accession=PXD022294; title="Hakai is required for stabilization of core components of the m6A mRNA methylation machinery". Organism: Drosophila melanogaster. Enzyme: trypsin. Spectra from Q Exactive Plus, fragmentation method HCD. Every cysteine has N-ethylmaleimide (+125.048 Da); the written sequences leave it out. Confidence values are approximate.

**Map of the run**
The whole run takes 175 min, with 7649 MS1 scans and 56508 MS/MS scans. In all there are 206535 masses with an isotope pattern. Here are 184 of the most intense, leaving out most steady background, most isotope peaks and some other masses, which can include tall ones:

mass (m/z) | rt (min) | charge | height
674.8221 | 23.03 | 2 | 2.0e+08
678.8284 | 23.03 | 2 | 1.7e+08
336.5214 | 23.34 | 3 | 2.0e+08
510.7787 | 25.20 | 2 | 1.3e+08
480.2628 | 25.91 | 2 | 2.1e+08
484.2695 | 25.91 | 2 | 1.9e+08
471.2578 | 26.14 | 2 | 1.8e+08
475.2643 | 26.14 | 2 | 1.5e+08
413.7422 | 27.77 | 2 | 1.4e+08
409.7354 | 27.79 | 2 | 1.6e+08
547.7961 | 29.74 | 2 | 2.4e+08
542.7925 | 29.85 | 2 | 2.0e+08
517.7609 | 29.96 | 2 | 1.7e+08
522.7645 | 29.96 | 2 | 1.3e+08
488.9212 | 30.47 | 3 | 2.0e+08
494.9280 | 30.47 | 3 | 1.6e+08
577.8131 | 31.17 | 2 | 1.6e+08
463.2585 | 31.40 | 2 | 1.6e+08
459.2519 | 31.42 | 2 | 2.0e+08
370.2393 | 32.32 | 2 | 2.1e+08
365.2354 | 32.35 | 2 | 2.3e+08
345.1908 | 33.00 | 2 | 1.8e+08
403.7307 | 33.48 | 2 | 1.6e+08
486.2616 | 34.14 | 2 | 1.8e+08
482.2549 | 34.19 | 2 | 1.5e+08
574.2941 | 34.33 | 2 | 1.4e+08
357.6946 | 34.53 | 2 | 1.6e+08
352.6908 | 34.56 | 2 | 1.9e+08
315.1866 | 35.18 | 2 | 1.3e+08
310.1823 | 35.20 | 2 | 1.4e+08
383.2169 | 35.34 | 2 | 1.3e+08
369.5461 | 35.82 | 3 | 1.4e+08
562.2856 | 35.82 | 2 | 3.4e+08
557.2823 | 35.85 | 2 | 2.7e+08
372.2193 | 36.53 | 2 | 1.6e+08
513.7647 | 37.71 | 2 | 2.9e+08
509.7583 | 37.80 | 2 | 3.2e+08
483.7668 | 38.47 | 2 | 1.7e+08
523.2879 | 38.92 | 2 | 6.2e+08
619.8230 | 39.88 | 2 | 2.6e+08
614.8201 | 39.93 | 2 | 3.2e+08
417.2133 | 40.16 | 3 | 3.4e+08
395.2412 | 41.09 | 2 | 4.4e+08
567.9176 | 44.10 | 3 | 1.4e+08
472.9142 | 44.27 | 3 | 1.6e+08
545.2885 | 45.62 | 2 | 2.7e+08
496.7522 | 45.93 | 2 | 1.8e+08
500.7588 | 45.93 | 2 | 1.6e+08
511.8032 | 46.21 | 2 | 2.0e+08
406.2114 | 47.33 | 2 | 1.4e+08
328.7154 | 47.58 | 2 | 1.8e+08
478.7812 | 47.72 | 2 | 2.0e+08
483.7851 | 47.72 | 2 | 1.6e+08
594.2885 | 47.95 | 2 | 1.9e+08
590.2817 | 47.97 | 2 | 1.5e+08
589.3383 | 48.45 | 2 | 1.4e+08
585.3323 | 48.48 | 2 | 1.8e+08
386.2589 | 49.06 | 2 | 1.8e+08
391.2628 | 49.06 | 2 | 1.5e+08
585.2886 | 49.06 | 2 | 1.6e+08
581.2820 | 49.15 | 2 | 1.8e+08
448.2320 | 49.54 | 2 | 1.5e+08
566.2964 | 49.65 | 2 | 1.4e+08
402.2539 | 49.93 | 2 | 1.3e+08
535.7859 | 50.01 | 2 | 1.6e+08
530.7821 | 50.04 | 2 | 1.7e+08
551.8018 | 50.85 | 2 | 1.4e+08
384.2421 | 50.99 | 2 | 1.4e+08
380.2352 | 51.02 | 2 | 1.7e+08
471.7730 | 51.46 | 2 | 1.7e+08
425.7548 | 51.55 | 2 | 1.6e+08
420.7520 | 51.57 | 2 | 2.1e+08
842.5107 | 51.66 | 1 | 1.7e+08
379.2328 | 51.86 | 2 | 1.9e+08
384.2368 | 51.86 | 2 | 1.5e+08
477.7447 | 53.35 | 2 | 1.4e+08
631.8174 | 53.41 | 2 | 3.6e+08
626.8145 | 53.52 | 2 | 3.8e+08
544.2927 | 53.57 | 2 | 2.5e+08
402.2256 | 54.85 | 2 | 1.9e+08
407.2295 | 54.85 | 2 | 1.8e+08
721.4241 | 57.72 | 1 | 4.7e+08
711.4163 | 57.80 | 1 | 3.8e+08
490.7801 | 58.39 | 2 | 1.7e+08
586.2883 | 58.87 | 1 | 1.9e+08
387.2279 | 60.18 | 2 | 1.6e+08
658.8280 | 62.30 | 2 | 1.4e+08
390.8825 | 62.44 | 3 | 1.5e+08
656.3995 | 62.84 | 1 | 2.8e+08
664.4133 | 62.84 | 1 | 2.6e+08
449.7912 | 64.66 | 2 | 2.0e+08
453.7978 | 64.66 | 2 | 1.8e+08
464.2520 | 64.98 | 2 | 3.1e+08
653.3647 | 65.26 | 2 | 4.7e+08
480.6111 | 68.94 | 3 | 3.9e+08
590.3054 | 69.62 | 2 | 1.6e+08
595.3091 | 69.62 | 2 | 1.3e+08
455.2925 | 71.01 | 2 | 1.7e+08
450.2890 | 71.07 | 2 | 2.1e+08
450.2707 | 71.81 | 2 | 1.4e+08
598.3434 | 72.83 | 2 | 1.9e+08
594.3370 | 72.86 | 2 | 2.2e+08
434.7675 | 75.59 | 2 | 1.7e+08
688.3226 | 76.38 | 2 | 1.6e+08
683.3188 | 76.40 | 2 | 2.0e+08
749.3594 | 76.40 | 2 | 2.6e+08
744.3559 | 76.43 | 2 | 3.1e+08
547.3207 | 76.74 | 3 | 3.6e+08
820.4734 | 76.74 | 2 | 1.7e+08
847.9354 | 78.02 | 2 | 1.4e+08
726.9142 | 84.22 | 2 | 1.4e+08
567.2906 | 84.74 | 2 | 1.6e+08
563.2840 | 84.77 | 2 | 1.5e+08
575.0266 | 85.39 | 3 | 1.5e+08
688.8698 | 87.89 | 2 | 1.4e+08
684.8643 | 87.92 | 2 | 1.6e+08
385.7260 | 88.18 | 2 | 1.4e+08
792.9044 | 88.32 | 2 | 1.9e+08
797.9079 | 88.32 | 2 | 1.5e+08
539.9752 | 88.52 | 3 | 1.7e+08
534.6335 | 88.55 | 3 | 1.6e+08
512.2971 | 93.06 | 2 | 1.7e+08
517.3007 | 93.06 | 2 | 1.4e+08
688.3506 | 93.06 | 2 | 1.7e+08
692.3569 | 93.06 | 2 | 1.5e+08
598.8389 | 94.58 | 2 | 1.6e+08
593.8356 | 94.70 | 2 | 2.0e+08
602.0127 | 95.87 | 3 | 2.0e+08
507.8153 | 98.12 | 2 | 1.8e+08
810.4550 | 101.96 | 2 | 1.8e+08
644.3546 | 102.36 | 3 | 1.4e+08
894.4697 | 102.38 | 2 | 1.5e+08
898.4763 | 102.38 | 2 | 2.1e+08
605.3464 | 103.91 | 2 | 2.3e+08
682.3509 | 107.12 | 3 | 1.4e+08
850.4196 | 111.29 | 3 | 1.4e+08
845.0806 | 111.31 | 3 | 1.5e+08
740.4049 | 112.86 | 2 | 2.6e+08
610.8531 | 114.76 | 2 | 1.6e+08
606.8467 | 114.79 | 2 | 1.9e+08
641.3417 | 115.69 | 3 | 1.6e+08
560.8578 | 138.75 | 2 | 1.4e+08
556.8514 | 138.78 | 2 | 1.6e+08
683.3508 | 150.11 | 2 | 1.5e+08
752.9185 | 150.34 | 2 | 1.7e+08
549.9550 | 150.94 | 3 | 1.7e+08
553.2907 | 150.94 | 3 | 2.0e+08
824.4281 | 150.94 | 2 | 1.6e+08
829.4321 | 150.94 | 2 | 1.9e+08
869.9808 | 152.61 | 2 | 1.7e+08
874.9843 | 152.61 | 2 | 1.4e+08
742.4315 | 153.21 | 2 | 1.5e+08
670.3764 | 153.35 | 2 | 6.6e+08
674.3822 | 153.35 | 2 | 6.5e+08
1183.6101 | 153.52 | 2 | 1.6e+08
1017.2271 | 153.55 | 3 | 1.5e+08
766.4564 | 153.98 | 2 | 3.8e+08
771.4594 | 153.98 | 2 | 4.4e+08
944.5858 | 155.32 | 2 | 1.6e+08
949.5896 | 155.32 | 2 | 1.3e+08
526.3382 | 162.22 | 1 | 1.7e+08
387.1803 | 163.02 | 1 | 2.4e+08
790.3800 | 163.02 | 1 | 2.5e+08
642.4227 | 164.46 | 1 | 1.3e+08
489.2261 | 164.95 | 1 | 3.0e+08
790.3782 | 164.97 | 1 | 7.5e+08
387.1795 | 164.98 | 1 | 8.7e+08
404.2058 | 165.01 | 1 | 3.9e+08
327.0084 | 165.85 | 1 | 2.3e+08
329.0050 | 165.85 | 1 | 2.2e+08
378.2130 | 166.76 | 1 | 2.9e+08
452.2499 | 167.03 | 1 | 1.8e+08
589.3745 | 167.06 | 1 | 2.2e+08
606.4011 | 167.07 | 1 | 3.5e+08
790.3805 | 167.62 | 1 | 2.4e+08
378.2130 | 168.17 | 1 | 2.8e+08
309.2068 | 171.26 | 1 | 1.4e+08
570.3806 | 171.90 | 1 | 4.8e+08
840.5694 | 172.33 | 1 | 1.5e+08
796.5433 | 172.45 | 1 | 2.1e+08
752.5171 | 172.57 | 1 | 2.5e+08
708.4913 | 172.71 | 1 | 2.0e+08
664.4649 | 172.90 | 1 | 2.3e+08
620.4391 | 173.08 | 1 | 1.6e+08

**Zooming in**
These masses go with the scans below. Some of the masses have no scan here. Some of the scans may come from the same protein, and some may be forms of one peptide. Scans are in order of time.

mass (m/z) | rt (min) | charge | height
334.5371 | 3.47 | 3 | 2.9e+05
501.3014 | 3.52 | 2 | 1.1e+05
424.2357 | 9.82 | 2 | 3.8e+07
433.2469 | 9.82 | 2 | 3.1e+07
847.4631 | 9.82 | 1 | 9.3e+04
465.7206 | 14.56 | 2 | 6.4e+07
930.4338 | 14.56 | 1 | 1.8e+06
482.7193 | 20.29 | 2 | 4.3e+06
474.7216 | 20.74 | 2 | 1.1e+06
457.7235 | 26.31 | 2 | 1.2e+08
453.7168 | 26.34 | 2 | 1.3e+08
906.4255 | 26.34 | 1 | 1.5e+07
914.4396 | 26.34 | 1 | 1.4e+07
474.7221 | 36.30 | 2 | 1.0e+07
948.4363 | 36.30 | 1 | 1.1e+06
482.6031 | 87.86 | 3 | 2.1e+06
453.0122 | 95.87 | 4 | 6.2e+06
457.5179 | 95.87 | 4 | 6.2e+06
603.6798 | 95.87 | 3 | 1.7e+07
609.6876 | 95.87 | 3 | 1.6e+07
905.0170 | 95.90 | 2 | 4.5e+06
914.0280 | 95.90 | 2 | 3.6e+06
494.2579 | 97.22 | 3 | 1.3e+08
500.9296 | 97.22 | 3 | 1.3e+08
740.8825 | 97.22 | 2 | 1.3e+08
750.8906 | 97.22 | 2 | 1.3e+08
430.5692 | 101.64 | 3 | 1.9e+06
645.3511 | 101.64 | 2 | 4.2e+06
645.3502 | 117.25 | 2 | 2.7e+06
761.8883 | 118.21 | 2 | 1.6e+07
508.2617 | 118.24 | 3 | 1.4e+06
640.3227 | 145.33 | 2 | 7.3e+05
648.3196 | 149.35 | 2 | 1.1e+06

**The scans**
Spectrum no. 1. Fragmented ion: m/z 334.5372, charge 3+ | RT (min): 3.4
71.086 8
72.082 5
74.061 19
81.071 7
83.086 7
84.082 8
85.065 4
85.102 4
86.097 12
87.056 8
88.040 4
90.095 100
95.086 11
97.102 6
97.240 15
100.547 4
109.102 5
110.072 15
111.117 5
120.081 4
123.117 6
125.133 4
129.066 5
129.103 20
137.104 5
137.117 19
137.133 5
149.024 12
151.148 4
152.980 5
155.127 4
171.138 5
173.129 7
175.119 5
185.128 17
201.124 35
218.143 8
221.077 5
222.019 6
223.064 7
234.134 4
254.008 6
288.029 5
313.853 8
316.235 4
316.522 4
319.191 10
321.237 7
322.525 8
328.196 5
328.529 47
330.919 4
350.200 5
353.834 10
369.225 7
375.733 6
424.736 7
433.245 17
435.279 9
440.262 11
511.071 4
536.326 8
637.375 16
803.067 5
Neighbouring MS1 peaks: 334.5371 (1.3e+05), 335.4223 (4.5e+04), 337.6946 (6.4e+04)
Peak identities: y1 at 185.128, y2 at 321.237, y3 at 435.279, y3 2+ at 218.143, y4 at 536.326, y5 at 637.375, y5 2+ at 319.191, y6 2+ at 375.733, y7 2+ at 433.245, y7-NH3 2+ at 424.736, b2-H2O at 234.134, parent-H2O 3+ at 328.529, imm T at 74.061, imm L/I at 86.097, imm N at 87.056, imm D at 88.040
Putative IDs:
- K(+8)DLTTNK(+8)R(+10) (secure)
From: Heat shock 70 kDa protein cognate 4 (Hsc70-4, P11147)

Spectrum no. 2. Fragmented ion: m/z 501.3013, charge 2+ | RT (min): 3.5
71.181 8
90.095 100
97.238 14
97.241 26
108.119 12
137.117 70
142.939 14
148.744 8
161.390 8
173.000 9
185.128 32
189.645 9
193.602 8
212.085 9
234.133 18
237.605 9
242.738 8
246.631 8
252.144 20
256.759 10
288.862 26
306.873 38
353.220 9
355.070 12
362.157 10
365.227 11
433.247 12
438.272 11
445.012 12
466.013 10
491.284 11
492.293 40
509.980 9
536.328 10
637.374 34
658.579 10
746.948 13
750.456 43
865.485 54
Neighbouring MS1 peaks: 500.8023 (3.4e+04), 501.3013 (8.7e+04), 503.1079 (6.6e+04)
The same neutral mass as scan 1, at another charge and at about the same time. Shared peaks include scan 1's y1, y4, y5 and y7 2+.
Peak identities: y1 at 185.128, y4 at 536.328, y5 at 637.374, y6 at 750.456, y7 at 865.485, y7 2+ at 433.247, b2 at 252.144, b3 at 365.227, b2-H2O at 234.133, parent-H2O 2+ at 492.293
Putative IDs:
- K(+8)DLTTNK(+8)R(+10) (secure)
From: Heat shock 70 kDa protein cognate 4 (Hsc70-4, P11147)

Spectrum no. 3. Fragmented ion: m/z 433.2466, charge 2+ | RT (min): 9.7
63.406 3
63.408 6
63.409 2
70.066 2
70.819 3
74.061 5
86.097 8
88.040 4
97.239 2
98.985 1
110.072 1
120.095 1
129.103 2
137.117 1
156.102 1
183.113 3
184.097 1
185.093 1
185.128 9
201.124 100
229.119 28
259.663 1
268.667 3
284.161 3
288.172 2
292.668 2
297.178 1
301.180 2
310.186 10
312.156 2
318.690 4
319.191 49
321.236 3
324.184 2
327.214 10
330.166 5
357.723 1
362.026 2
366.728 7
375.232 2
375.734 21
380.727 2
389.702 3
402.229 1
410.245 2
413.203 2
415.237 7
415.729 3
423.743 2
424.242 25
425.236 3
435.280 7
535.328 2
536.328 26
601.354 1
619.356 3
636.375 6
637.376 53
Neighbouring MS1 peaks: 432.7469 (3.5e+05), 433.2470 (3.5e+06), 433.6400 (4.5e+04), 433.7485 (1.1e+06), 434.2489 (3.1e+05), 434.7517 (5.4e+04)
Relative to scan 2, the neutral mass is about 136.11 Da lighter. Recurring here: scan 2's y1, y4 and y5. Shifted by that mass: that scan's b3 to 229.119 (b2 here).
Peak identities: y1 at 185.128, y2 at 321.236, y3 at 435.280, y4 at 536.328, y4 2+ at 268.667, y5 at 637.376, y5 2+ at 319.191, y6 2+ at 375.734, b2 at 229.119, b3 at 330.166, y4-H2O 2+ at 259.663, y5-H2O 2+ at 310.186, y6-H2O 2+ at 366.728, b3-H2O at 312.156, b4-H2O at 413.203, a1 at 88.040, a2 at 201.124, parent-H2O 2+ at 424.242, imm T at 74.061, imm L/I at 86.097
Putative IDs:
- DLTTNK(+8)R(+10) (secure)
From: Heat shock 70 kDa protein cognate 4 (Hsc70-4, P11147)

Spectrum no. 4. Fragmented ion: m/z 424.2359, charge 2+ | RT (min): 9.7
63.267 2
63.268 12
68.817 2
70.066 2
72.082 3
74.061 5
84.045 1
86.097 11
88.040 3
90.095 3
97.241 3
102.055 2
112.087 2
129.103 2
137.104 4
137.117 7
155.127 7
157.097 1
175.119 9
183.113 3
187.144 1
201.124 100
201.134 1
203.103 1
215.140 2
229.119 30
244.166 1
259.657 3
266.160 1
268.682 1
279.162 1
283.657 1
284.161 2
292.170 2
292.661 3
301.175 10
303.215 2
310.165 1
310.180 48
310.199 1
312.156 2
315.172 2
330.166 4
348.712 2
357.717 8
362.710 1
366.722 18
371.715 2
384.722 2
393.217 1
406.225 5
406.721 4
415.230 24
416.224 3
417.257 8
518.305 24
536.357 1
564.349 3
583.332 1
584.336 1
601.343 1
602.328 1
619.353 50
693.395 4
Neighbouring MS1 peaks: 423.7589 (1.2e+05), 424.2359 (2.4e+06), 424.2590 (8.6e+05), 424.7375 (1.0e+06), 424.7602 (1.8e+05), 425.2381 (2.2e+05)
Relative to scan 3, this peptide measures about 18.02 Da lighter. The peaks in common include scan 3's b2 and b3. Moved by the same mass, divided by the ion's charge: that scan's y2 to 303.215, y3 to 417.257, y4 to 518.305, y4 2+ to 259.657, y5 to 619.353.
Peak identities: y1 at 175.119, y2 at 303.215, y3 at 417.257, y4 at 518.305, y4 2+ at 259.657, y5 at 619.353, y5 2+ at 310.180, y6 2+ at 366.722, b2 at 229.119, b3 at 330.166, y5-H2O at 601.343, y5-NH3 at 602.328, y5-H2O 2+ at 301.175, y6-H2O 2+ at 357.717, b3-H2O at 312.156, a1 at 88.040, a2 at 201.124, parent-H2O 2+ at 415.230, LT-CO internal at 187.144, TT internal at 203.103, LT internal at 215.140, imm T at 74.061, imm L/I at 86.097, imm R-NH3 at 112.087
Putative IDs:
- DLTTNKR (secure)
From: Heat shock 70 kDa protein cognate 4 (Hsc70-4, P11147)

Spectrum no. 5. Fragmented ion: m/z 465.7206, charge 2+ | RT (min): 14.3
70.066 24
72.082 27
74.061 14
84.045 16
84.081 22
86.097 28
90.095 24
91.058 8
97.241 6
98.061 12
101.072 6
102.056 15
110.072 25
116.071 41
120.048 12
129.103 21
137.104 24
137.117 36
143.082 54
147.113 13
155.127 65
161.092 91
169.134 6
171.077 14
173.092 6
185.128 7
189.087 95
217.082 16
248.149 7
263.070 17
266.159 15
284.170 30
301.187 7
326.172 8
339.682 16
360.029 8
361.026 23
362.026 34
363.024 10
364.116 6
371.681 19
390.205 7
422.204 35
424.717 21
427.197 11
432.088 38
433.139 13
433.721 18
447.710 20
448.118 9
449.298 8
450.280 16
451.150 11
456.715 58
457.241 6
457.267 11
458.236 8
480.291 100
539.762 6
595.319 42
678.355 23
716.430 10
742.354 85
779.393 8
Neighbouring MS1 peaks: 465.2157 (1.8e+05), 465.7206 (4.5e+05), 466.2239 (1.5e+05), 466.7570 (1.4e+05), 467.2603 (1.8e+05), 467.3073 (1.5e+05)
Peak identities: y1 at 155.127, y2 at 284.170, y4 at 480.291, y5 at 595.319, y6 at 742.354, y6 2+ at 371.681, y7 2+ at 422.204, b2 at 189.087, b4 at 451.150, y1-H2O at 137.117, y2-H2O at 266.159, y6-CH4SO at 678.355, y6-CH4SO 2+ at 339.682, y7-CH4SO 2+ at 390.205, b2-H2O at 171.077, b4-H2O at 433.139, a2 at 161.092, parent-CH4SO 2+ at 433.721, parent-H2O 2+ at 456.715, M(ox)D internal at 263.070, PVE internal at 326.172, TM(ox)D internal at 364.116, imm P at 70.066, imm V at 72.082, imm T at 74.061, imm E-H2O at 84.045, imm E at 102.056
Putative IDs:
- STM(ox)DPVEK(+8) (secure)
From: Heat shock 70 kDa protein cognate 4 (Hsc70-4, P11147)

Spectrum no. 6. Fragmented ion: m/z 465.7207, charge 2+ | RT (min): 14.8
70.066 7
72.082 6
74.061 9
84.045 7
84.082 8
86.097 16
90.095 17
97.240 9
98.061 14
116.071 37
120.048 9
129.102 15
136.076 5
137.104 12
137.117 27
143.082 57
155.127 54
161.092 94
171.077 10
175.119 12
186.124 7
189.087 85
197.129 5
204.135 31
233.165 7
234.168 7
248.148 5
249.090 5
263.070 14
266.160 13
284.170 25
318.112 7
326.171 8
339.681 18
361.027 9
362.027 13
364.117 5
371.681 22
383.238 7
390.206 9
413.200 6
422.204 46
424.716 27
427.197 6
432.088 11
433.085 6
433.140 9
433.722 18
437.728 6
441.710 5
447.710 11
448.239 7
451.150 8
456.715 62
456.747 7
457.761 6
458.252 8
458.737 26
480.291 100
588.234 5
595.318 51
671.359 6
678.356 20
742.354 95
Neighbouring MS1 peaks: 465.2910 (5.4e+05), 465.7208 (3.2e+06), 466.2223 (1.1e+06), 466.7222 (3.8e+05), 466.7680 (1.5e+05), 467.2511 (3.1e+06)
The same precursor as scan 5 and at about the same time. The peaks in common include scan 5's b4, y1, y2, y4, y5, y6, y6 2+ and y7 2+.
Peak identities: y1 at 155.127, y2 at 284.170, y3 at 383.238, y4 at 480.291, y5 at 595.318, y6 at 742.354, y6 2+ at 371.681, y7 2+ at 422.204, b2 at 189.087, b4 at 451.150, y1-H2O at 137.117, y2-H2O at 266.160, y6-CH4SO at 678.356, y6-CH4SO 2+ at 339.681, y7-CH4SO 2+ at 390.206, y7-H2O 2+ at 413.200, b2-H2O at 171.077, b3-H2O at 318.112, b4-H2O at 433.140, a2 at 161.092, parent-CH4SO 2+ at 433.722, parent-H2O 2+ at 456.715, PV internal at 197.129, TM(ox) internal at 249.090, M(ox)D internal at 263.070, PVE internal at 326.171, TM(ox)D internal at 364.117, imm P at 70.066, imm V at 72.082, imm T at 74.061, imm E-H2O at 84.045
Putative IDs:
- STM(ox)DPVEK(+8) (secure)
From: Heat shock 70 kDa protein cognate 4 (Hsc70-4, P11147)

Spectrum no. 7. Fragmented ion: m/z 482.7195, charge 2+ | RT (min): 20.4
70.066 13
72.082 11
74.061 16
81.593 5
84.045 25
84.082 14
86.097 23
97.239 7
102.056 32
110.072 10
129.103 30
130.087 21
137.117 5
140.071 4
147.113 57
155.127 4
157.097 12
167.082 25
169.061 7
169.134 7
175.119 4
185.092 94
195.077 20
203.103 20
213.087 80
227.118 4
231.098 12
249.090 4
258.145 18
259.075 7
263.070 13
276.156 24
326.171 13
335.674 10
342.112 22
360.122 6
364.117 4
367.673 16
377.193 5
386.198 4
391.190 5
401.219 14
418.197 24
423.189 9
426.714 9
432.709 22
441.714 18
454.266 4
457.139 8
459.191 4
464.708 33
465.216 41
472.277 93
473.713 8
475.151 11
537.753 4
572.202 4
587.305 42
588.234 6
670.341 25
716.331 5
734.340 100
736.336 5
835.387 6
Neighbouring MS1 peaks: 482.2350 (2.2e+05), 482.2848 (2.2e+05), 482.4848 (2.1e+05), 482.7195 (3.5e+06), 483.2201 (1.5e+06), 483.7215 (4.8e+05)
Peak identities: y1 at 147.113, y2 at 276.156, y4 at 472.277, y5 at 587.305, y6 at 734.340, y6 2+ at 367.673, y7 at 835.387, y7 2+ at 418.197, b2 at 231.098, y1-H2O at 129.103, y1-NH3 at 130.087, y2-H2O at 258.145, y4-H2O at 454.266, y6-CH4SO at 670.341, y6-H2O at 716.331, y6-CH4SO 2+ at 335.674, y7-CH4SO 2+ at 386.198, b2-H2O at 213.087, b3-H2O at 360.122, b4-H2O at 475.151, b5-H2O at 572.202, a1 at 102.056, a2 at 203.103, parent-H2O 2+ at 473.713, TM(ox) internal at 249.090, M(ox)D internal at 263.070, PVE internal at 326.171, TM(ox)D internal at 364.117, M(ox)DPV internal at 459.191, imm P at 70.066, imm V at 72.082, imm T at 74.061, imm E-H2O at 84.045, imm K-NH3 at 84.082
Putative IDs:
- (ac)-STM(ox)DPVEK (probable)
From: Heat shock 70 kDa protein cognate 4 (Hsc70-4, P11147)

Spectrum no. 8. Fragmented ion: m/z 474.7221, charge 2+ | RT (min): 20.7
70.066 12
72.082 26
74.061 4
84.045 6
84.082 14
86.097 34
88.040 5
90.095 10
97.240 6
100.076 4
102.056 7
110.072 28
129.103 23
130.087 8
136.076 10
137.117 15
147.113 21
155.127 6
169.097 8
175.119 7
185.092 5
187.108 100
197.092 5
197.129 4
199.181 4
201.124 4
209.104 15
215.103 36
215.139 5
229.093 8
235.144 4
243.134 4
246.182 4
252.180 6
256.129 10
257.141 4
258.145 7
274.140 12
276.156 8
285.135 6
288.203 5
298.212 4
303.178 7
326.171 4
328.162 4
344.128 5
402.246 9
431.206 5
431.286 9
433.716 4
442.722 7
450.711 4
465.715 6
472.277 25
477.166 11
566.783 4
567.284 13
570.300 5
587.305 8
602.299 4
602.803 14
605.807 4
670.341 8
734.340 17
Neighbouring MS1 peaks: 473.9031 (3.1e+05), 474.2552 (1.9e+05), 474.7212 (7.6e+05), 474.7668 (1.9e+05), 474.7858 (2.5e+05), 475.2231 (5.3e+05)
Against scan 7, this peptide measures about 15.99 Da lighter. The peaks in common include that scan's y1, y2, y4, y5 and y6. Moved by the same mass: scan 7's b2 to 215.103.
Peak identities: y1 at 147.113, y2 at 276.156, y4 at 472.277, y5 at 587.305, y6 at 734.340, b2 at 215.103, b4 at 477.166, y1-H2O at 129.103, y1-NH3 at 130.087, y2-H2O at 258.145, y6-CH4SO at 670.341, b2-H2O at 197.092, b3-H2O at 344.128, a2 at 187.108, parent-CH4SO 2+ at 442.722, parent-H2O 2+ at 465.715, PV internal at 197.129, PVE internal at 326.171, imm P at 70.066, imm V at 72.082, imm T at 74.061, imm E-H2O at 84.045, imm K-NH3 at 84.082, imm D at 88.040, imm E at 102.056
Putative IDs:
- (+26)-STM(ox)DPVEK (favoured)
From: Heat shock 70 kDa protein cognate 4 (Hsc70-4, P11147), if the peptide is right

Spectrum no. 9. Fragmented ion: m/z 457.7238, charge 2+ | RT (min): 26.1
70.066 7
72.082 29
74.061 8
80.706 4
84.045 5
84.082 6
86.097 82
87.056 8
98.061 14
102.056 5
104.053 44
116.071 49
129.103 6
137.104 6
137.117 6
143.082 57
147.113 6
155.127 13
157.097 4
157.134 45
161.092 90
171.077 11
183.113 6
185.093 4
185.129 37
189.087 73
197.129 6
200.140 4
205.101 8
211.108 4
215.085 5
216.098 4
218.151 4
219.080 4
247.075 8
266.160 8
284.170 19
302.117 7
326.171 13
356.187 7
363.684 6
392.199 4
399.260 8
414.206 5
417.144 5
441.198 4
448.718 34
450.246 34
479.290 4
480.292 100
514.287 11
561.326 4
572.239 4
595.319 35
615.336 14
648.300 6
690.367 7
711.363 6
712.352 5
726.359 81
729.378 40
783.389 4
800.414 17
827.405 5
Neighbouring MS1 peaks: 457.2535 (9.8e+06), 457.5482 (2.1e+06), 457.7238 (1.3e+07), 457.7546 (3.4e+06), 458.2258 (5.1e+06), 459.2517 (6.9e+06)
Compared with scan 5, the neutral mass is about 15.99 Da lighter. Shared peaks include that scan's b2, y1, y2, y4 and y5. Shifted by that mass, divided by the ion's charge: scan 5's y6 to 726.359, y6 2+ to 363.684, y7 2+ to 414.206.
Peak identities: y1 at 155.127, y2 at 284.170, y4 at 480.292, y5 at 595.319, y6 at 726.359, y6 2+ at 363.684, y7 at 827.405, y7 2+ at 414.206, b2 at 189.087, y1-H2O at 137.117, y2-H2O at 266.160, b2-H2O at 171.077, b3-H2O at 302.117, b4-H2O at 417.144, a2 at 161.092, parent-H2O 2+ at 448.718, PV internal at 197.129, MD-CO internal at 219.080, MD internal at 247.075, PVE internal at 326.171, DPVE internal at 441.198, imm P at 70.066, imm V at 72.082, imm T at 74.061, imm E-H2O at 84.045, imm E at 102.056, imm M at 104.053
Putative IDs:
- STMDPVEK(+8) (secure)
From: Heat shock 70 kDa protein cognate 4 (Hsc70-4, P11147)

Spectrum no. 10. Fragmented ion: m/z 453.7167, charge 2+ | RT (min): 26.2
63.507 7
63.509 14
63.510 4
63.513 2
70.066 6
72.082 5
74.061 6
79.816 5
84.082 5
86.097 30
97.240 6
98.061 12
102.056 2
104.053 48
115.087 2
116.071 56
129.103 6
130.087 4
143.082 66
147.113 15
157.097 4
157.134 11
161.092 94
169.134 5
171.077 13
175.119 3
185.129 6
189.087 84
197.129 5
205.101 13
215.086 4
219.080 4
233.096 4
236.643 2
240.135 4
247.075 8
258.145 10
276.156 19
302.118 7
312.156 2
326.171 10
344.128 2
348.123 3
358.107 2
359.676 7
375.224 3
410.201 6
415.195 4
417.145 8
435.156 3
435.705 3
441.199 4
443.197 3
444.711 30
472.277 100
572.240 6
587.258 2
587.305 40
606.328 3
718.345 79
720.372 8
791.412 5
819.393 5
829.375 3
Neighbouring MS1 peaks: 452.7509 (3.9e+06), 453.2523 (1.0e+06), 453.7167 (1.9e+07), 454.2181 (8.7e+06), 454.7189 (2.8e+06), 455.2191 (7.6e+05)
Against scan 9, the neutral mass is about 8.01 Da lighter. Recurring here: that scan's b2. Moved by the same mass: scan 9's y1 to 147.113, y2 to 276.156, y4 to 472.277, y5 to 587.305, y6 to 718.345.
Peak identities: y1 at 147.113, y2 at 276.156, y3 at 375.224, y4 at 472.277, y4 2+ at 236.643, y5 at 587.305, y6 at 718.345, y6 2+ at 359.676, y7 at 819.393, y7 2+ at 410.201, b2 at 189.087, b4 at 435.156, y1-H2O at 129.103, y1-NH3 at 130.087, y2-H2O at 258.145, b2-H2O at 171.077, b3-H2O at 302.118, b4-H2O at 417.145, a2 at 161.092, parent-H2O 2+ at 444.711, PV-CO internal at 169.134, PV internal at 197.129, TM-CO internal at 205.101, TM-H2O internal at 215.086, MD-CO internal at 219.080, TM internal at 233.096, MD internal at 247.075, DPV internal at 312.156, PVE internal at 326.171, MDP internal at 344.128, TMD internal at 348.123, DPVE internal at 441.199, MDPV internal at 443.197, imm P at 70.066, imm V at 72.082, imm T at 74.061, imm K-NH3 at 84.082, imm E at 102.056, imm M at 104.053
Putative IDs:
- STMDPVEK (secure)
From: Heat shock 70 kDa protein cognate 4 (Hsc70-4, P11147)

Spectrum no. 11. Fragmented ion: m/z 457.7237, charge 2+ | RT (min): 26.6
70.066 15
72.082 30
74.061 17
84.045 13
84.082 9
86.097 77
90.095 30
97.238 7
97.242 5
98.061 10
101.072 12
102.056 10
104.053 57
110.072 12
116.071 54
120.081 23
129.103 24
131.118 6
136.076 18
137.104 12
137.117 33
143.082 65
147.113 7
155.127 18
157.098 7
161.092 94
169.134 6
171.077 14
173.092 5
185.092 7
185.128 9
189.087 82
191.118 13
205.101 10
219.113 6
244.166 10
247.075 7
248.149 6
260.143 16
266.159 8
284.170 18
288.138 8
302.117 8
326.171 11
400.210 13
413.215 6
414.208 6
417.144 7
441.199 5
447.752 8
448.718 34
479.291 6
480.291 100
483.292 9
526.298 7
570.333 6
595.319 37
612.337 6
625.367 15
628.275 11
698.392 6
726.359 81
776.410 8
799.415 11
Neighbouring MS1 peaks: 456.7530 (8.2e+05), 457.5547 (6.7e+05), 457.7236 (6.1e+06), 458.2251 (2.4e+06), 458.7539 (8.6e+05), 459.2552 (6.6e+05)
The same precursor as scan 9 and at about the same time. The peaks in common include scan 9's b2, y1, y2, y4, y5, y6 and y7 2+.
Peak identities: y1 at 155.127, y2 at 284.170, y4 at 480.291, y5 at 595.319, y6 at 726.359, y7 2+ at 414.208, b2 at 189.087, y1-H2O at 137.117, y2-H2O at 266.159, b2-H2O at 171.077, b3-H2O at 302.117, b4-H2O at 417.144, a2 at 161.092, parent-H2O 2+ at 448.718, MD internal at 247.075, PVE internal at 326.171, DPVE internal at 441.199, imm P at 70.066, imm V at 72.082, imm T at 74.061, imm E-H2O at 84.045, imm E at 102.056, imm M at 104.053
Putative IDs:
- STMDPVEK(+8) (secure)
From: Heat shock 70 kDa protein cognate 4 (Hsc70-4, P11147)

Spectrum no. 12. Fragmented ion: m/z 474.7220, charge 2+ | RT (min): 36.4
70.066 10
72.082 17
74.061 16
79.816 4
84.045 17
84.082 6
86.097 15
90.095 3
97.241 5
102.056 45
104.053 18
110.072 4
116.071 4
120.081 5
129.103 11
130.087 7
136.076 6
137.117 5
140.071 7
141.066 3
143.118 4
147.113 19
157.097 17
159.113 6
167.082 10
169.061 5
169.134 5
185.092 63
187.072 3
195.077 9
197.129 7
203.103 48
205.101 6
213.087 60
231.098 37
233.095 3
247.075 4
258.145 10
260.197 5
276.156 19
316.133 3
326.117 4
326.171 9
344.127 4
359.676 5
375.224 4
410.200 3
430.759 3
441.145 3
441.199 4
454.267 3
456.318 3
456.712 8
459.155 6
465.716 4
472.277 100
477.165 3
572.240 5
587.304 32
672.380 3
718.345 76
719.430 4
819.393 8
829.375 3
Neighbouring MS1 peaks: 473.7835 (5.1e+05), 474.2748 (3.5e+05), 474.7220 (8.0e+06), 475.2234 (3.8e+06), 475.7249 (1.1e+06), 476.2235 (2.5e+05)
Relative to scan 7, this peptide measures about 16.00 Da lighter. Shared peaks include scan 7's b2, y1, y2, y4 and y5. Shifted by that mass, divided by the ion's charge: that scan's y6 to 718.345, y6 2+ to 359.676, y7 to 819.393, y7 2+ to 410.200.
Peak identities: y1 at 147.113, y2 at 276.156, y3 at 375.224, y4 at 472.277, y5 at 587.304, y6 at 718.345, y6 2+ at 359.676, y7 at 819.393, y7 2+ at 410.200, b2 at 231.098, b4 at 477.165, y1-H2O at 129.103, y1-NH3 at 130.087, y2-H2O at 258.145, y4-H2O at 454.267, b2-H2O at 213.087, b3-H2O at 344.127, b4-H2O at 459.155, a1 at 102.056, a2 at 203.103, parent-H2O 2+ at 465.716, PV-CO internal at 169.134, PV internal at 197.129, TM-CO internal at 205.101, TM internal at 233.095, MD internal at 247.075, PVE internal at 326.171, DPVE internal at 441.199, imm P at 70.066, imm V at 72.082, imm T at 74.061, imm E-H2O at 84.045, imm K-NH3 at 84.082, imm M at 104.053
Putative IDs:
- (ac)-STMDPVEK (probable)
From: Heat shock 70 kDa protein cognate 4 (Hsc70-4, P11147)

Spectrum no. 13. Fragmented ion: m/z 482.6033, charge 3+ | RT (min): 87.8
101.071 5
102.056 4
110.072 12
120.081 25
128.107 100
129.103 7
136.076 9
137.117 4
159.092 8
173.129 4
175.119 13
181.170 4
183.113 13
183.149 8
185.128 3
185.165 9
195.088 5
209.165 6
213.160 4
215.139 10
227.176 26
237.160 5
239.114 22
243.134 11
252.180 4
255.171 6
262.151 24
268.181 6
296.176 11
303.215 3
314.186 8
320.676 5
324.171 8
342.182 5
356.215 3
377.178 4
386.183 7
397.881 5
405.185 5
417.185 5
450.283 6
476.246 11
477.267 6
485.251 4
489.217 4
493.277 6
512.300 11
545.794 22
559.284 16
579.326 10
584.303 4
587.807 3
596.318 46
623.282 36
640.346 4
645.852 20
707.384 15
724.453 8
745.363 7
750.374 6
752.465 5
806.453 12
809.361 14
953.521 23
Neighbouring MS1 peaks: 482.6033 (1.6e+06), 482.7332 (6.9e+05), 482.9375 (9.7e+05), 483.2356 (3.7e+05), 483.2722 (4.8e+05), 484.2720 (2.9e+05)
Peak identities: y1 at 175.119, y2 at 303.215, y3 at 450.283, y4 at 579.326, y5 at 707.384, y6 at 806.453, y7 at 953.521, y7 2+ at 477.267, y8 2+ at 545.794, y9 2+ at 596.318, y9 3+ at 397.881, y10 2+ at 645.852, b2 at 255.171, b3 at 356.215, b4 at 493.277, b5 at 640.346, b5 2+ at 320.676, y9-NH3 2+ at 587.807, b2-H2O at 237.160, a1 at 128.107, a2 at 227.176, TH internal at 239.114, THF internal at 386.183, VTHF internal at 485.251, imm Q at 101.071, imm E at 102.056, imm H at 110.072, imm F at 120.081
Putative IDs:
- (ac)-LVTHFVQEFKR (favoured)
From: Heat shock 70 kDa protein cognate 4 (Hsc70-4, P11147), if the peptide is right

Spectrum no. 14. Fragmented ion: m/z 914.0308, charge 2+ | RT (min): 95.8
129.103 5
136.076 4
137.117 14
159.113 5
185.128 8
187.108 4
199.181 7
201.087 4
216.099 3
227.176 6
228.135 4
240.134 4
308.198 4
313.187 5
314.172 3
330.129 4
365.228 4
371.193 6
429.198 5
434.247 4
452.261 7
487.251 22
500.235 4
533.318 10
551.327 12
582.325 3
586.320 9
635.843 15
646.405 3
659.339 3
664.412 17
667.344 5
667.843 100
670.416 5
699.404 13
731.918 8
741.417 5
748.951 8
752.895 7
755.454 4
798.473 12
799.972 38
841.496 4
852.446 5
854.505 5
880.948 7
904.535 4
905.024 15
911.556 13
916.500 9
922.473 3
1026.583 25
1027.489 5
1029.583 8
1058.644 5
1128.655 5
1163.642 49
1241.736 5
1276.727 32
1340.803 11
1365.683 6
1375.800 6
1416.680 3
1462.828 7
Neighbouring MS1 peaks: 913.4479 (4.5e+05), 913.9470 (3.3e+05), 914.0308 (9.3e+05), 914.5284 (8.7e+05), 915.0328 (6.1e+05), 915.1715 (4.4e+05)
Peak identities: y1 at 185.128, y5 at 487.251, y6 at 586.320, y7 at 699.404, y8 at 798.473, y9 at 911.556, y10 at 1026.583, y11 at 1163.642, y11 2+ at 582.325, y12 at 1276.727, y13 at 1375.800, y14 at 1462.828, y14 2+ at 731.918, y15 2+ at 799.972, b3 at 365.228, b4 at 452.261, b5 at 551.327, b6 at 664.412, b8 at 916.500, b9 at 1029.583, b10 at 1128.655, b11 at 1241.736, b12 at 1340.803, b4-H2O at 434.247, b5-H2O at 533.318, b6-H2O at 646.405, parent-H2O 2+ at 905.024, SV-CO internal at 159.113, SV internal at 187.108
Putative IDs:
- LDK(+8)SVIHDIVLVGGSTR(+10) (secure)
From: Heat shock 70 kDa protein cognate 4 (Hsc70-4, P11147)

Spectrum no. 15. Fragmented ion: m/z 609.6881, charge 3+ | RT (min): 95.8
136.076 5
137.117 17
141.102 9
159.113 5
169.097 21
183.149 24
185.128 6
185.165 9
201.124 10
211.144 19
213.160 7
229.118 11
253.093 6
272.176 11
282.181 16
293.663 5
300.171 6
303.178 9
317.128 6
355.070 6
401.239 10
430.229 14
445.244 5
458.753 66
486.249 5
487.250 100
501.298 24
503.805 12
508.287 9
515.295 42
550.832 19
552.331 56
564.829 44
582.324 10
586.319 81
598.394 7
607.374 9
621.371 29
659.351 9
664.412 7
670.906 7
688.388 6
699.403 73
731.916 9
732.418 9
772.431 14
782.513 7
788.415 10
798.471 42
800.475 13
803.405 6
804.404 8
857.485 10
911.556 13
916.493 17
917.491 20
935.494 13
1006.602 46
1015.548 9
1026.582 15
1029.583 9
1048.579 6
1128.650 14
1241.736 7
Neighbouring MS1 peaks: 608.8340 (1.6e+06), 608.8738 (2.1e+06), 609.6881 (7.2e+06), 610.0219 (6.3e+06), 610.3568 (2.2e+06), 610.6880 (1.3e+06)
Same neutral mass as scan 14, in a different charge state and at about the same time. The peaks in common include that scan's y5, y6, y7, y8, y9, y10, y11 2+ and y14 2+.
Peak identities: y1 at 185.128, y4 at 430.229, y5 at 487.250, y6 at 586.319, y6 2+ at 293.663, y7 at 699.403, y8 at 798.471, y9 at 911.556, y10 at 1026.582, y11 2+ at 582.324, y14 2+ at 731.916, y16 2+ at 857.485, b2 at 229.118, b6 at 664.412, b7 2+ at 401.239, b8 at 916.493, b8 2+ at 458.753, b9 at 1029.583, b9 2+ at 515.295, b10 at 1128.650, b10 2+ at 564.829, b11 at 1241.736, b11 2+ at 621.371, b12 2+ at 670.906, a2 at 201.124, VI-CO internal at 185.165, VI internal at 213.160, HD internal at 253.093, y14 2+ isotope at 732.418, b8 isotope at 917.491
Putative IDs:
- LDK(+8)SVIHDIVLVGGSTR(+10) (secure)
From: Heat shock 70 kDa protein cognate 4 (Hsc70-4, P11147)

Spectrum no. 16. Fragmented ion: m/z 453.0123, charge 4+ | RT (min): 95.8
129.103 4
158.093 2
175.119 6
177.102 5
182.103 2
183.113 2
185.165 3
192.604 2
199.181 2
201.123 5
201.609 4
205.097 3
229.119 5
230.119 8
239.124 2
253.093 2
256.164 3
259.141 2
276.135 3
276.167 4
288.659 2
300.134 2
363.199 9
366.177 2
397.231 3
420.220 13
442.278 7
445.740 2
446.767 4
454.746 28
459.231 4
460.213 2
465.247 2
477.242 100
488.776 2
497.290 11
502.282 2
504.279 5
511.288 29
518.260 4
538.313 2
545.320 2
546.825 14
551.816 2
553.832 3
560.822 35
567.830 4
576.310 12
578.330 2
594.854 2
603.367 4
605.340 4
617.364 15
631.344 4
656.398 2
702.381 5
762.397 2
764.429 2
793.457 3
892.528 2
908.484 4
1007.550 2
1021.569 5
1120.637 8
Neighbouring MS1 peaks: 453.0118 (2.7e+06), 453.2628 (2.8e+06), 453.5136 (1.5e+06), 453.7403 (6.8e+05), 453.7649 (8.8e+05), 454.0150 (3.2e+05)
Peak identities: y1 at 175.119, y2 at 276.167, y3 at 363.199, y3 2+ at 182.103, y4 at 420.220, y5 at 477.242, y5 2+ at 239.124, y6 at 576.310, y6 2+ at 288.659, b2 at 229.119, b6 at 656.398, b7 at 793.457, b7 2+ at 397.231, b8 at 908.484, b8 2+ at 454.746, b9 at 1021.569, b9 2+ at 511.288, b10 at 1120.637, b10 2+ at 560.822, b11 2+ at 617.364, y1-NH3 at 158.093, y2-NH3 at 259.141, y4-H2O 2+ at 201.609, y5-H2O at 459.231, y5-NH3 at 460.213, y5-H2O 2+ at 230.119, b8-H2O 2+ at 445.740, b9-H2O 2+ at 502.282, b10-H2O 2+ at 551.816, a2 at 201.123, HD internal at 253.093, IHD internal at 366.177, VIHD internal at 465.247
Putative IDs:
- LDKSVIHDIVLVGGSTR (secure)
From: Heat shock 70 kDa protein cognate 4 (Hsc70-4, P11147)

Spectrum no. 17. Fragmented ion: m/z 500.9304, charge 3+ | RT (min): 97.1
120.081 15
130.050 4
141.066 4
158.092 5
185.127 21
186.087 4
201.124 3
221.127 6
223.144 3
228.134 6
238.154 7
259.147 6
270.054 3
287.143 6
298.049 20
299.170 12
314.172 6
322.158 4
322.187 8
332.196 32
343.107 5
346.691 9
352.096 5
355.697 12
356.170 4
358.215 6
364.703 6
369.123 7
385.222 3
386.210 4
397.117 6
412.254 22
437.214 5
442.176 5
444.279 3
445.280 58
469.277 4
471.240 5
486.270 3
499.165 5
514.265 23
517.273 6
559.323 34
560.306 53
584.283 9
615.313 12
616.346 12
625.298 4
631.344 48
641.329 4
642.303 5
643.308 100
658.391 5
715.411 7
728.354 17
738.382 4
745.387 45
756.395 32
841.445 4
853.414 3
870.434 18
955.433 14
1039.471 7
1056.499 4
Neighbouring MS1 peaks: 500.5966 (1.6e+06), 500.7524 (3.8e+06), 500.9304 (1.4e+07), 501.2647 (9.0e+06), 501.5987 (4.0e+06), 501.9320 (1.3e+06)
Peak identities: y1 at 185.127, y2 at 332.196, y3 at 445.280, y3 2+ at 223.144, y4 at 560.306, y5 at 631.344, y6 at 745.387, b2 at 238.154, b3 at 385.222, b4 at 514.265, b5 at 643.308, b5 2+ at 322.158, b6 at 756.395, b7 at 870.434, b8 2+ at 471.240, b9 at 1056.499, y6-NH3 at 728.354, y7-NH3 at 841.445, b2-NH3 at 221.127, b5-H2O at 625.298, b6-H2O at 738.382, b7-NH3 at 853.414, b9-NH3 at 1039.471, a4 at 486.270, a5 at 615.313, NA-CO internal at 158.092, NA internal at 186.087, LN internal at 228.134, LNA internal at 299.170, imm F at 120.081
Putative IDs:
- AR(+10)FEELNADLFR(+10) (secure)
From: Heat shock 70 kDa protein cognate 4 (Hsc70-4, P11147)

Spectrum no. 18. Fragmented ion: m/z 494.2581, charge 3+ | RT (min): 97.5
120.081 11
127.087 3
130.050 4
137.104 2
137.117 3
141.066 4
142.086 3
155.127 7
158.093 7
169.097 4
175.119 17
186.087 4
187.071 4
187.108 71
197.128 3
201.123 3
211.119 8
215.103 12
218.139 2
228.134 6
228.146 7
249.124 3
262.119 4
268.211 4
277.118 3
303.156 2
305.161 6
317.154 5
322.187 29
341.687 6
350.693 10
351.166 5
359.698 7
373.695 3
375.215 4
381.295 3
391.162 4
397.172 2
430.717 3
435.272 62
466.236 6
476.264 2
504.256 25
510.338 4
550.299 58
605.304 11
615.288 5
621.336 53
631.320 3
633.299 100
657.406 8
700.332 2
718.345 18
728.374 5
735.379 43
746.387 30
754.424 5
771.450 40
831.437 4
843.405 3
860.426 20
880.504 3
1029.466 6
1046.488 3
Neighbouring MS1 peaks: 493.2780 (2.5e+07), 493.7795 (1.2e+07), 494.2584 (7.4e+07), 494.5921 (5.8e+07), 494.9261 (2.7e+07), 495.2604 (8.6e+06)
Peak identities: y1 at 175.119, y2 at 322.187, y3 at 435.272, y3 2+ at 218.139, y4 at 550.299, y5 at 621.336, y6 at 735.379, b2 at 228.146, b3 at 375.215, b4 at 504.256, b5 at 633.299, b5 2+ at 317.154, b6 at 746.387, b6 2+ at 373.695, b7 at 860.426, b7 2+ at 430.717, b8 2+ at 466.236, b9 at 1046.488, y1-NH3 at 158.093, y2-NH3 at 305.161, y7-NH3 at 831.437, b2-NH3 at 211.119, b5-H2O at 615.288, b6-H2O at 728.374, b7-NH3 at 843.405, b9-NH3 at 1029.466, a4 at 476.264, a5 at 605.304, NA internal at 186.087, AD internal at 187.071, LN internal at 228.134, FE-CO internal at 249.124, FE internal at 277.118, imm F at 120.081
Putative IDs:
- ARFEELNADLFR (secure)
From: Heat shock 70 kDa protein cognate 4 (Hsc70-4, P11147)

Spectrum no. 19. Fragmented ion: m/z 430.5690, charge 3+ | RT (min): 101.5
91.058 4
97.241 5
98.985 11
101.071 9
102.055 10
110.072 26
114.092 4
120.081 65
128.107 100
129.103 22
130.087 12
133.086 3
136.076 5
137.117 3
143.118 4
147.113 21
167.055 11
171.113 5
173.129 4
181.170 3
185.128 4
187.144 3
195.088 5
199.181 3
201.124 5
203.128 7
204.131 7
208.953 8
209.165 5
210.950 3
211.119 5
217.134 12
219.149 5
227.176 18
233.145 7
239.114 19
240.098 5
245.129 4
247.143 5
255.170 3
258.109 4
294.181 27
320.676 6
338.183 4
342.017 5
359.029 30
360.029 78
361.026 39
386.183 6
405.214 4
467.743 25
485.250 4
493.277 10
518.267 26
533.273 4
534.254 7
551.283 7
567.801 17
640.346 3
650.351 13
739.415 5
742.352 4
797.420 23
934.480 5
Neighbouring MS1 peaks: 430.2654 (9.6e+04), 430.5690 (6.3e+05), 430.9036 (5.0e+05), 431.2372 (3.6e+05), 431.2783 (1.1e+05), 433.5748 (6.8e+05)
Peak identities: y1 at 147.113, y2 at 294.181, y4 at 551.283, y5 at 650.351, y6 at 797.420, y7 at 934.480, y7 2+ at 467.743, y8 2+ at 518.267, y9 2+ at 567.801, b2 at 255.170, b4 at 493.277, b4 2+ at 247.143, b5 at 640.346, b5 2+ at 320.676, b6 at 739.415, y1-H2O at 129.103, y1-NH3 at 130.087, y3-H2O at 405.214, y4-H2O at 533.273, y4-NH3 at 534.254, a1 at 128.107, a2 at 227.176, VT-CO internal at 173.129, VT internal at 201.124, TH-CO internal at 211.119, TH internal at 239.114, QE-H2O internal at 240.098, QE internal at 258.109, VTH internal at 338.183, THF internal at 386.183, VTHF internal at 485.250, imm Q at 101.071, imm E at 102.055, imm H at 110.072, imm F at 120.081
Putative IDs:
- (ac)-LVTHFVQEFK (probable)
From: Heat shock 70 kDa protein cognate 4 (Hsc70-4, P11147)

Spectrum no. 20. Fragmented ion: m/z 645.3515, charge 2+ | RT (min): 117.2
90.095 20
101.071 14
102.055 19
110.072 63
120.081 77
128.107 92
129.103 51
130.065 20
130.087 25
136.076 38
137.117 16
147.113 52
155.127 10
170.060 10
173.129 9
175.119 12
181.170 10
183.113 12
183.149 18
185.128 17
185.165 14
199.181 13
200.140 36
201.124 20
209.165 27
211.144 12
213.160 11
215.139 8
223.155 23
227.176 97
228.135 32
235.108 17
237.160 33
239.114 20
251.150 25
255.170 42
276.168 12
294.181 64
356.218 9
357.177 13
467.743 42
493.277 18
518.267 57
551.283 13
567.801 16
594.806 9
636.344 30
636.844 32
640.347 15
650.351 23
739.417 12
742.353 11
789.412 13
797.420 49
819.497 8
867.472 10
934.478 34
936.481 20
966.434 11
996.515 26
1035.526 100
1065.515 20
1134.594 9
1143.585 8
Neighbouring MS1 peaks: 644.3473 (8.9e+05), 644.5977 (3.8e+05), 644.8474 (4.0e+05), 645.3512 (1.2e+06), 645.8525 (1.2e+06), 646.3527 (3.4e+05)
The same neutral mass as scan 19, in a different charge state, but 16 min later. Shared peaks include that scan's y2, y4, y5, y6, y7, y7 2+, y8 2+ and y9 2+.
Peak identities: y1 at 147.113, y2 at 294.181, y4 at 551.283, y5 at 650.351, y6 at 797.420, y7 at 934.478, y7 2+ at 467.743, y8 at 1035.526, y8 2+ at 518.267, y9 at 1134.594, y9 2+ at 567.801, b2 at 255.170, b3 at 356.218, b4 at 493.277, b5 at 640.347, b6 at 739.417, b7 at 867.472, b8 at 996.515, b9 at 1143.585, y1-H2O at 129.103, y1-NH3 at 130.087, y2-H2O at 276.168, b2-H2O at 237.160, a1 at 128.107, a2 at 227.176, parent-H2O 2+ at 636.344, VT-CO internal at 173.129, VT-H2O internal at 183.113, VQ-CO internal at 200.140, VT internal at 201.124, VQ internal at 228.135, TH internal at 239.114, VQE internal at 357.177, imm Q at 101.071, imm E at 102.055, imm H at 110.072, imm F at 120.081, parent-H2O 2+ isotope at 636.844
Putative IDs:
- (ac)-LVTHFVQEFK (favoured)
From: Heat shock 70 kDa protein cognate 4 (Hsc70-4, P11147), if the peptide is right

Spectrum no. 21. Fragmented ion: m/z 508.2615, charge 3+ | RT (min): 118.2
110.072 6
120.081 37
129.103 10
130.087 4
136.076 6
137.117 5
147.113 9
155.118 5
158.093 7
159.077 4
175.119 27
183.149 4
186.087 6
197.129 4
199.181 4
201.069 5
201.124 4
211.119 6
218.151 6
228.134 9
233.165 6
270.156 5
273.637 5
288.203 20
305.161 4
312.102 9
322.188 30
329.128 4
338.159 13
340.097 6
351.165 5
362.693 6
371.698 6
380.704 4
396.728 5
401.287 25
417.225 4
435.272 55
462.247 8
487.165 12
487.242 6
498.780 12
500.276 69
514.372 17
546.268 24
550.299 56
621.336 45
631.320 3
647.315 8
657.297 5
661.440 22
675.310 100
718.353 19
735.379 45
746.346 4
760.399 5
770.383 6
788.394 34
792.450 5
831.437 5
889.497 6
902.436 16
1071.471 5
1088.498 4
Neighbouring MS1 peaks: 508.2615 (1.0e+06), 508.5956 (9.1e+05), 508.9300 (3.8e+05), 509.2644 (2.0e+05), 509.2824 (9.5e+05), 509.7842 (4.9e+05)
Relative to scan 18, the neutral mass is about 42.01 Da heavier. Recurring here: that scan's y1, y2, y3, y4, y5 and y6. Shifted by that mass, divided by the ion's charge: that scan's b2 to 270.156, b3 to 417.225, b4 to 546.268, b5 to 675.310, b5 2+ to 338.159.
Peak identities: y1 at 175.119, y2 at 322.188, y3 at 435.272, y4 at 550.299, y5 at 621.336, y6 at 735.379, b2 at 270.156, b3 at 417.225, b4 at 546.268, b4 2+ at 273.637, b5 at 675.310, b5 2+ at 338.159, b6 at 788.394, b7 at 902.436, b8 2+ at 487.242, b9 at 1088.498, y1-NH3 at 158.093, y2-NH3 at 305.161, y6-NH3 at 718.353, y7-NH3 at 831.437, b5-H2O at 657.297, b6-H2O at 770.383, b9-NH3 at 1071.471, a5 at 647.315, a6 at 760.399, NA internal at 186.087, LN internal at 228.134, imm F at 120.081
Putative IDs:
- (ac)-ARFEELNADLFR (probable)
From: Heat shock 70 kDa protein cognate 4 (Hsc70-4, P11147)

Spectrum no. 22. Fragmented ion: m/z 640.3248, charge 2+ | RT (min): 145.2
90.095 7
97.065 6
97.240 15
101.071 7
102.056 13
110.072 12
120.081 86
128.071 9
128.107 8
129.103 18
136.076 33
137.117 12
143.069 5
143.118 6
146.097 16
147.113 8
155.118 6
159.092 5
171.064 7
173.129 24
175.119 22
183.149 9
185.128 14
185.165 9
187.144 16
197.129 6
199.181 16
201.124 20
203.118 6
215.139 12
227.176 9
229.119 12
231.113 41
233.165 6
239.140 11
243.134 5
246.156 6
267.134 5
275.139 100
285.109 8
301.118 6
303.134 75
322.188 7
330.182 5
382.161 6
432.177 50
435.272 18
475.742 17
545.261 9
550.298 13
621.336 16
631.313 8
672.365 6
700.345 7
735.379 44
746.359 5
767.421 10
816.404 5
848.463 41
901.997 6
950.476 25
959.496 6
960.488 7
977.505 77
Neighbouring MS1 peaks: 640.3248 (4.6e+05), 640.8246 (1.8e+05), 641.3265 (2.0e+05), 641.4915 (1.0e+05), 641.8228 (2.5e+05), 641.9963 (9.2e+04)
Relative to scan 18, the neutral mass is about 201.12 Da lighter. Shared peaks include that scan's y1, y2, y3, y4, y5 and y6. Shifted by that mass: scan 18's b4 to 303.134 (b2 here), b5 to 432.177 (b3 here), b6 to 545.261 (b4 here).
Peak identities: y1 at 175.119, y2 at 322.188, y3 at 435.272, y4 at 550.298, y5 at 621.336, y6 at 735.379, y7 at 848.463, y8 at 977.505, b2 at 303.134, b3 at 432.177, b4 at 545.261, y8-H2O at 959.496, y8-NH3 at 960.488, a1 at 146.097, a2 at 275.139, parent-H2O 2+ at 631.313, DL-CO internal at 201.124, EL-CO internal at 215.139, DL internal at 229.119, EL internal at 243.134, imm E at 102.056, imm F at 120.081
Putative IDs:
- (+26)-FEELNADLFR (probable)
From: Heat shock 70 kDa protein cognate 4 (Hsc70-4, P11147)

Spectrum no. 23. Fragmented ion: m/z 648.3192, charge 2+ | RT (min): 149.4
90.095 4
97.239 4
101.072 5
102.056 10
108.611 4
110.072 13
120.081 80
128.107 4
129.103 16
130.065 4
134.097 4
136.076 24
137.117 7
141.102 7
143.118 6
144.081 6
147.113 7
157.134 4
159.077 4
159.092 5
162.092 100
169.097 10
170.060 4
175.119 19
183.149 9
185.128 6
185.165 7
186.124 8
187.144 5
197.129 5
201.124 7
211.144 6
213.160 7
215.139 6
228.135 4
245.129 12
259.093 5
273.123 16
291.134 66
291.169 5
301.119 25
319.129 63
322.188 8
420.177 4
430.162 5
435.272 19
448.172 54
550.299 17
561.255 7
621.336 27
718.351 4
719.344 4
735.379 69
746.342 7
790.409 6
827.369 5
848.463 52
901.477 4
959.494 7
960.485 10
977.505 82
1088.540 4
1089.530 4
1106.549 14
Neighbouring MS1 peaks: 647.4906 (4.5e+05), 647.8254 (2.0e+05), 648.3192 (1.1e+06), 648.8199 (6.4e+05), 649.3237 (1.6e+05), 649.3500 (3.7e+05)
Relative to scan 21, the neutral mass is about 227.14 Da lighter. Recurring here: that scan's y1, y2, y3, y4, y5 and y6. Shifted by that mass: scan 21's b4 to 319.129 (b2 here), b5 to 448.172 (b3 here), b6 to 561.255 (b4 here).
Peak identities: y1 at 175.119, y2 at 322.188, y3 at 435.272, y4 at 550.299, y5 at 621.336, y6 at 735.379, y7 at 848.463, y8 at 977.505, y9 at 1106.549, b2 at 319.129, b3 at 448.172, b4 at 561.255, b6 at 746.342, y6-NH3 at 718.351, y8-H2O at 959.494, y8-NH3 at 960.485, y9-H2O at 1088.540, y9-NH3 at 1089.530, b2-H2O at 301.119, b3-H2O at 430.162, a1 at 162.092, a2 at 291.134, a3 at 420.177, LN internal at 228.135, EE internal at 259.093, imm E at 102.056, imm F at 120.081
Putative IDs:
- (ac)-FEELNADLFR (favoured)
From: Heat shock 70 kDa protein cognate 4 (Hsc70-4, P11147), if the peptide is right

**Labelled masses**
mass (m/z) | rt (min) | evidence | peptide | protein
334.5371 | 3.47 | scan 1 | K(+8)DLTTNK(+8)R(+10) | Hsc70-4
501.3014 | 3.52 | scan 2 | K(+8)DLTTNK(+8)R(+10) | Hsc70-4
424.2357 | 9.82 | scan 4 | DLTTNKR | Hsc70-4
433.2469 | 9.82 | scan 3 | DLTTNK(+8)R(+10) | Hsc70-4
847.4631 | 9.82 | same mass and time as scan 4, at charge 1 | DLTTNKR | Hsc70-4
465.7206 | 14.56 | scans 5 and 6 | STM(ox)DPVEK(+8) | Hsc70-4
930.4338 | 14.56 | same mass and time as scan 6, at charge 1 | STM(ox)DPVEK(+8) | Hsc70-4
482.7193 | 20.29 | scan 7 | (ac)-STM(ox)DPVEK | Hsc70-4
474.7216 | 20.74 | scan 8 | (+26)-STM(ox)DPVEK (uncertain) | Hsc70-4, if the peptide is right
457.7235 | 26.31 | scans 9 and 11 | STMDPVEK(+8) | Hsc70-4
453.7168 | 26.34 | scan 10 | STMDPVEK | Hsc70-4
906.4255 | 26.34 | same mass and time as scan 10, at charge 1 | STMDPVEK | Hsc70-4
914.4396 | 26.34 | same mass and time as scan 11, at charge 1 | STMDPVEK(+8) | Hsc70-4
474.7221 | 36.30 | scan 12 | (ac)-STMDPVEK | Hsc70-4
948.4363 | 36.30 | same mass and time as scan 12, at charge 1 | (ac)-STMDPVEK | Hsc70-4
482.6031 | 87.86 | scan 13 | (ac)-LVTHFVQEFKR (uncertain) | Hsc70-4, if the peptide is right
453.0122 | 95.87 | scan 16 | LDKSVIHDIVLVGGSTR | Hsc70-4
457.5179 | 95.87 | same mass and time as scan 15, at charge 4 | LDK(+8)SVIHDIVLVGGSTR(+10) | Hsc70-4
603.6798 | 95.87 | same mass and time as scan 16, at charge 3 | LDKSVIHDIVLVGGSTR | Hsc70-4
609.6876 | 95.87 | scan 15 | LDK(+8)SVIHDIVLVGGSTR(+10) | Hsc70-4
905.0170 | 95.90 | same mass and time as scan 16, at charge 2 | LDKSVIHDIVLVGGSTR | Hsc70-4
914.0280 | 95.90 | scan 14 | LDK(+8)SVIHDIVLVGGSTR(+10) | Hsc70-4
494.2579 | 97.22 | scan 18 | ARFEELNADLFR | Hsc70-4
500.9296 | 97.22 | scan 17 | AR(+10)FEELNADLFR(+10) | Hsc70-4
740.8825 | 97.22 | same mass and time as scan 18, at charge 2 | ARFEELNADLFR | Hsc70-4
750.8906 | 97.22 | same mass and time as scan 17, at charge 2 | AR(+10)FEELNADLFR(+10) | Hsc70-4
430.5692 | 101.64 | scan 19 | (ac)-LVTHFVQEFK | Hsc70-4
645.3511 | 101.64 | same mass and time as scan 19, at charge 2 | (ac)-LVTHFVQEFK | Hsc70-4
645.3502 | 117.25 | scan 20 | (ac)-LVTHFVQEFK (uncertain) | Hsc70-4, if the peptide is right
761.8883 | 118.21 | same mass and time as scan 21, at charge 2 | (ac)-ARFEELNADLFR | Hsc70-4
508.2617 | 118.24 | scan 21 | (ac)-ARFEELNADLFR | Hsc70-4
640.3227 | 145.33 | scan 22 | (+26)-FEELNADLFR | Hsc70-4
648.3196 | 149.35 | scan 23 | (ac)-FEELNADLFR (uncertain) | Hsc70-4, if the peptide is right

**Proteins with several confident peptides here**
- Scans 1, 2, 3, 4, 5, 6, 7, 9, 10, 11, 12, 14, 15, 16, 17, 18, 19, 21 and 22: 7 peptides of Heat shock 70 kDa protein cognate 4 (Hsc70-4, P11147). These scans cover residues 237-246, 251-258, 300-319 and 326-342 of its 651 residues. Scans 8, 13, 20 and 23 may belong here too.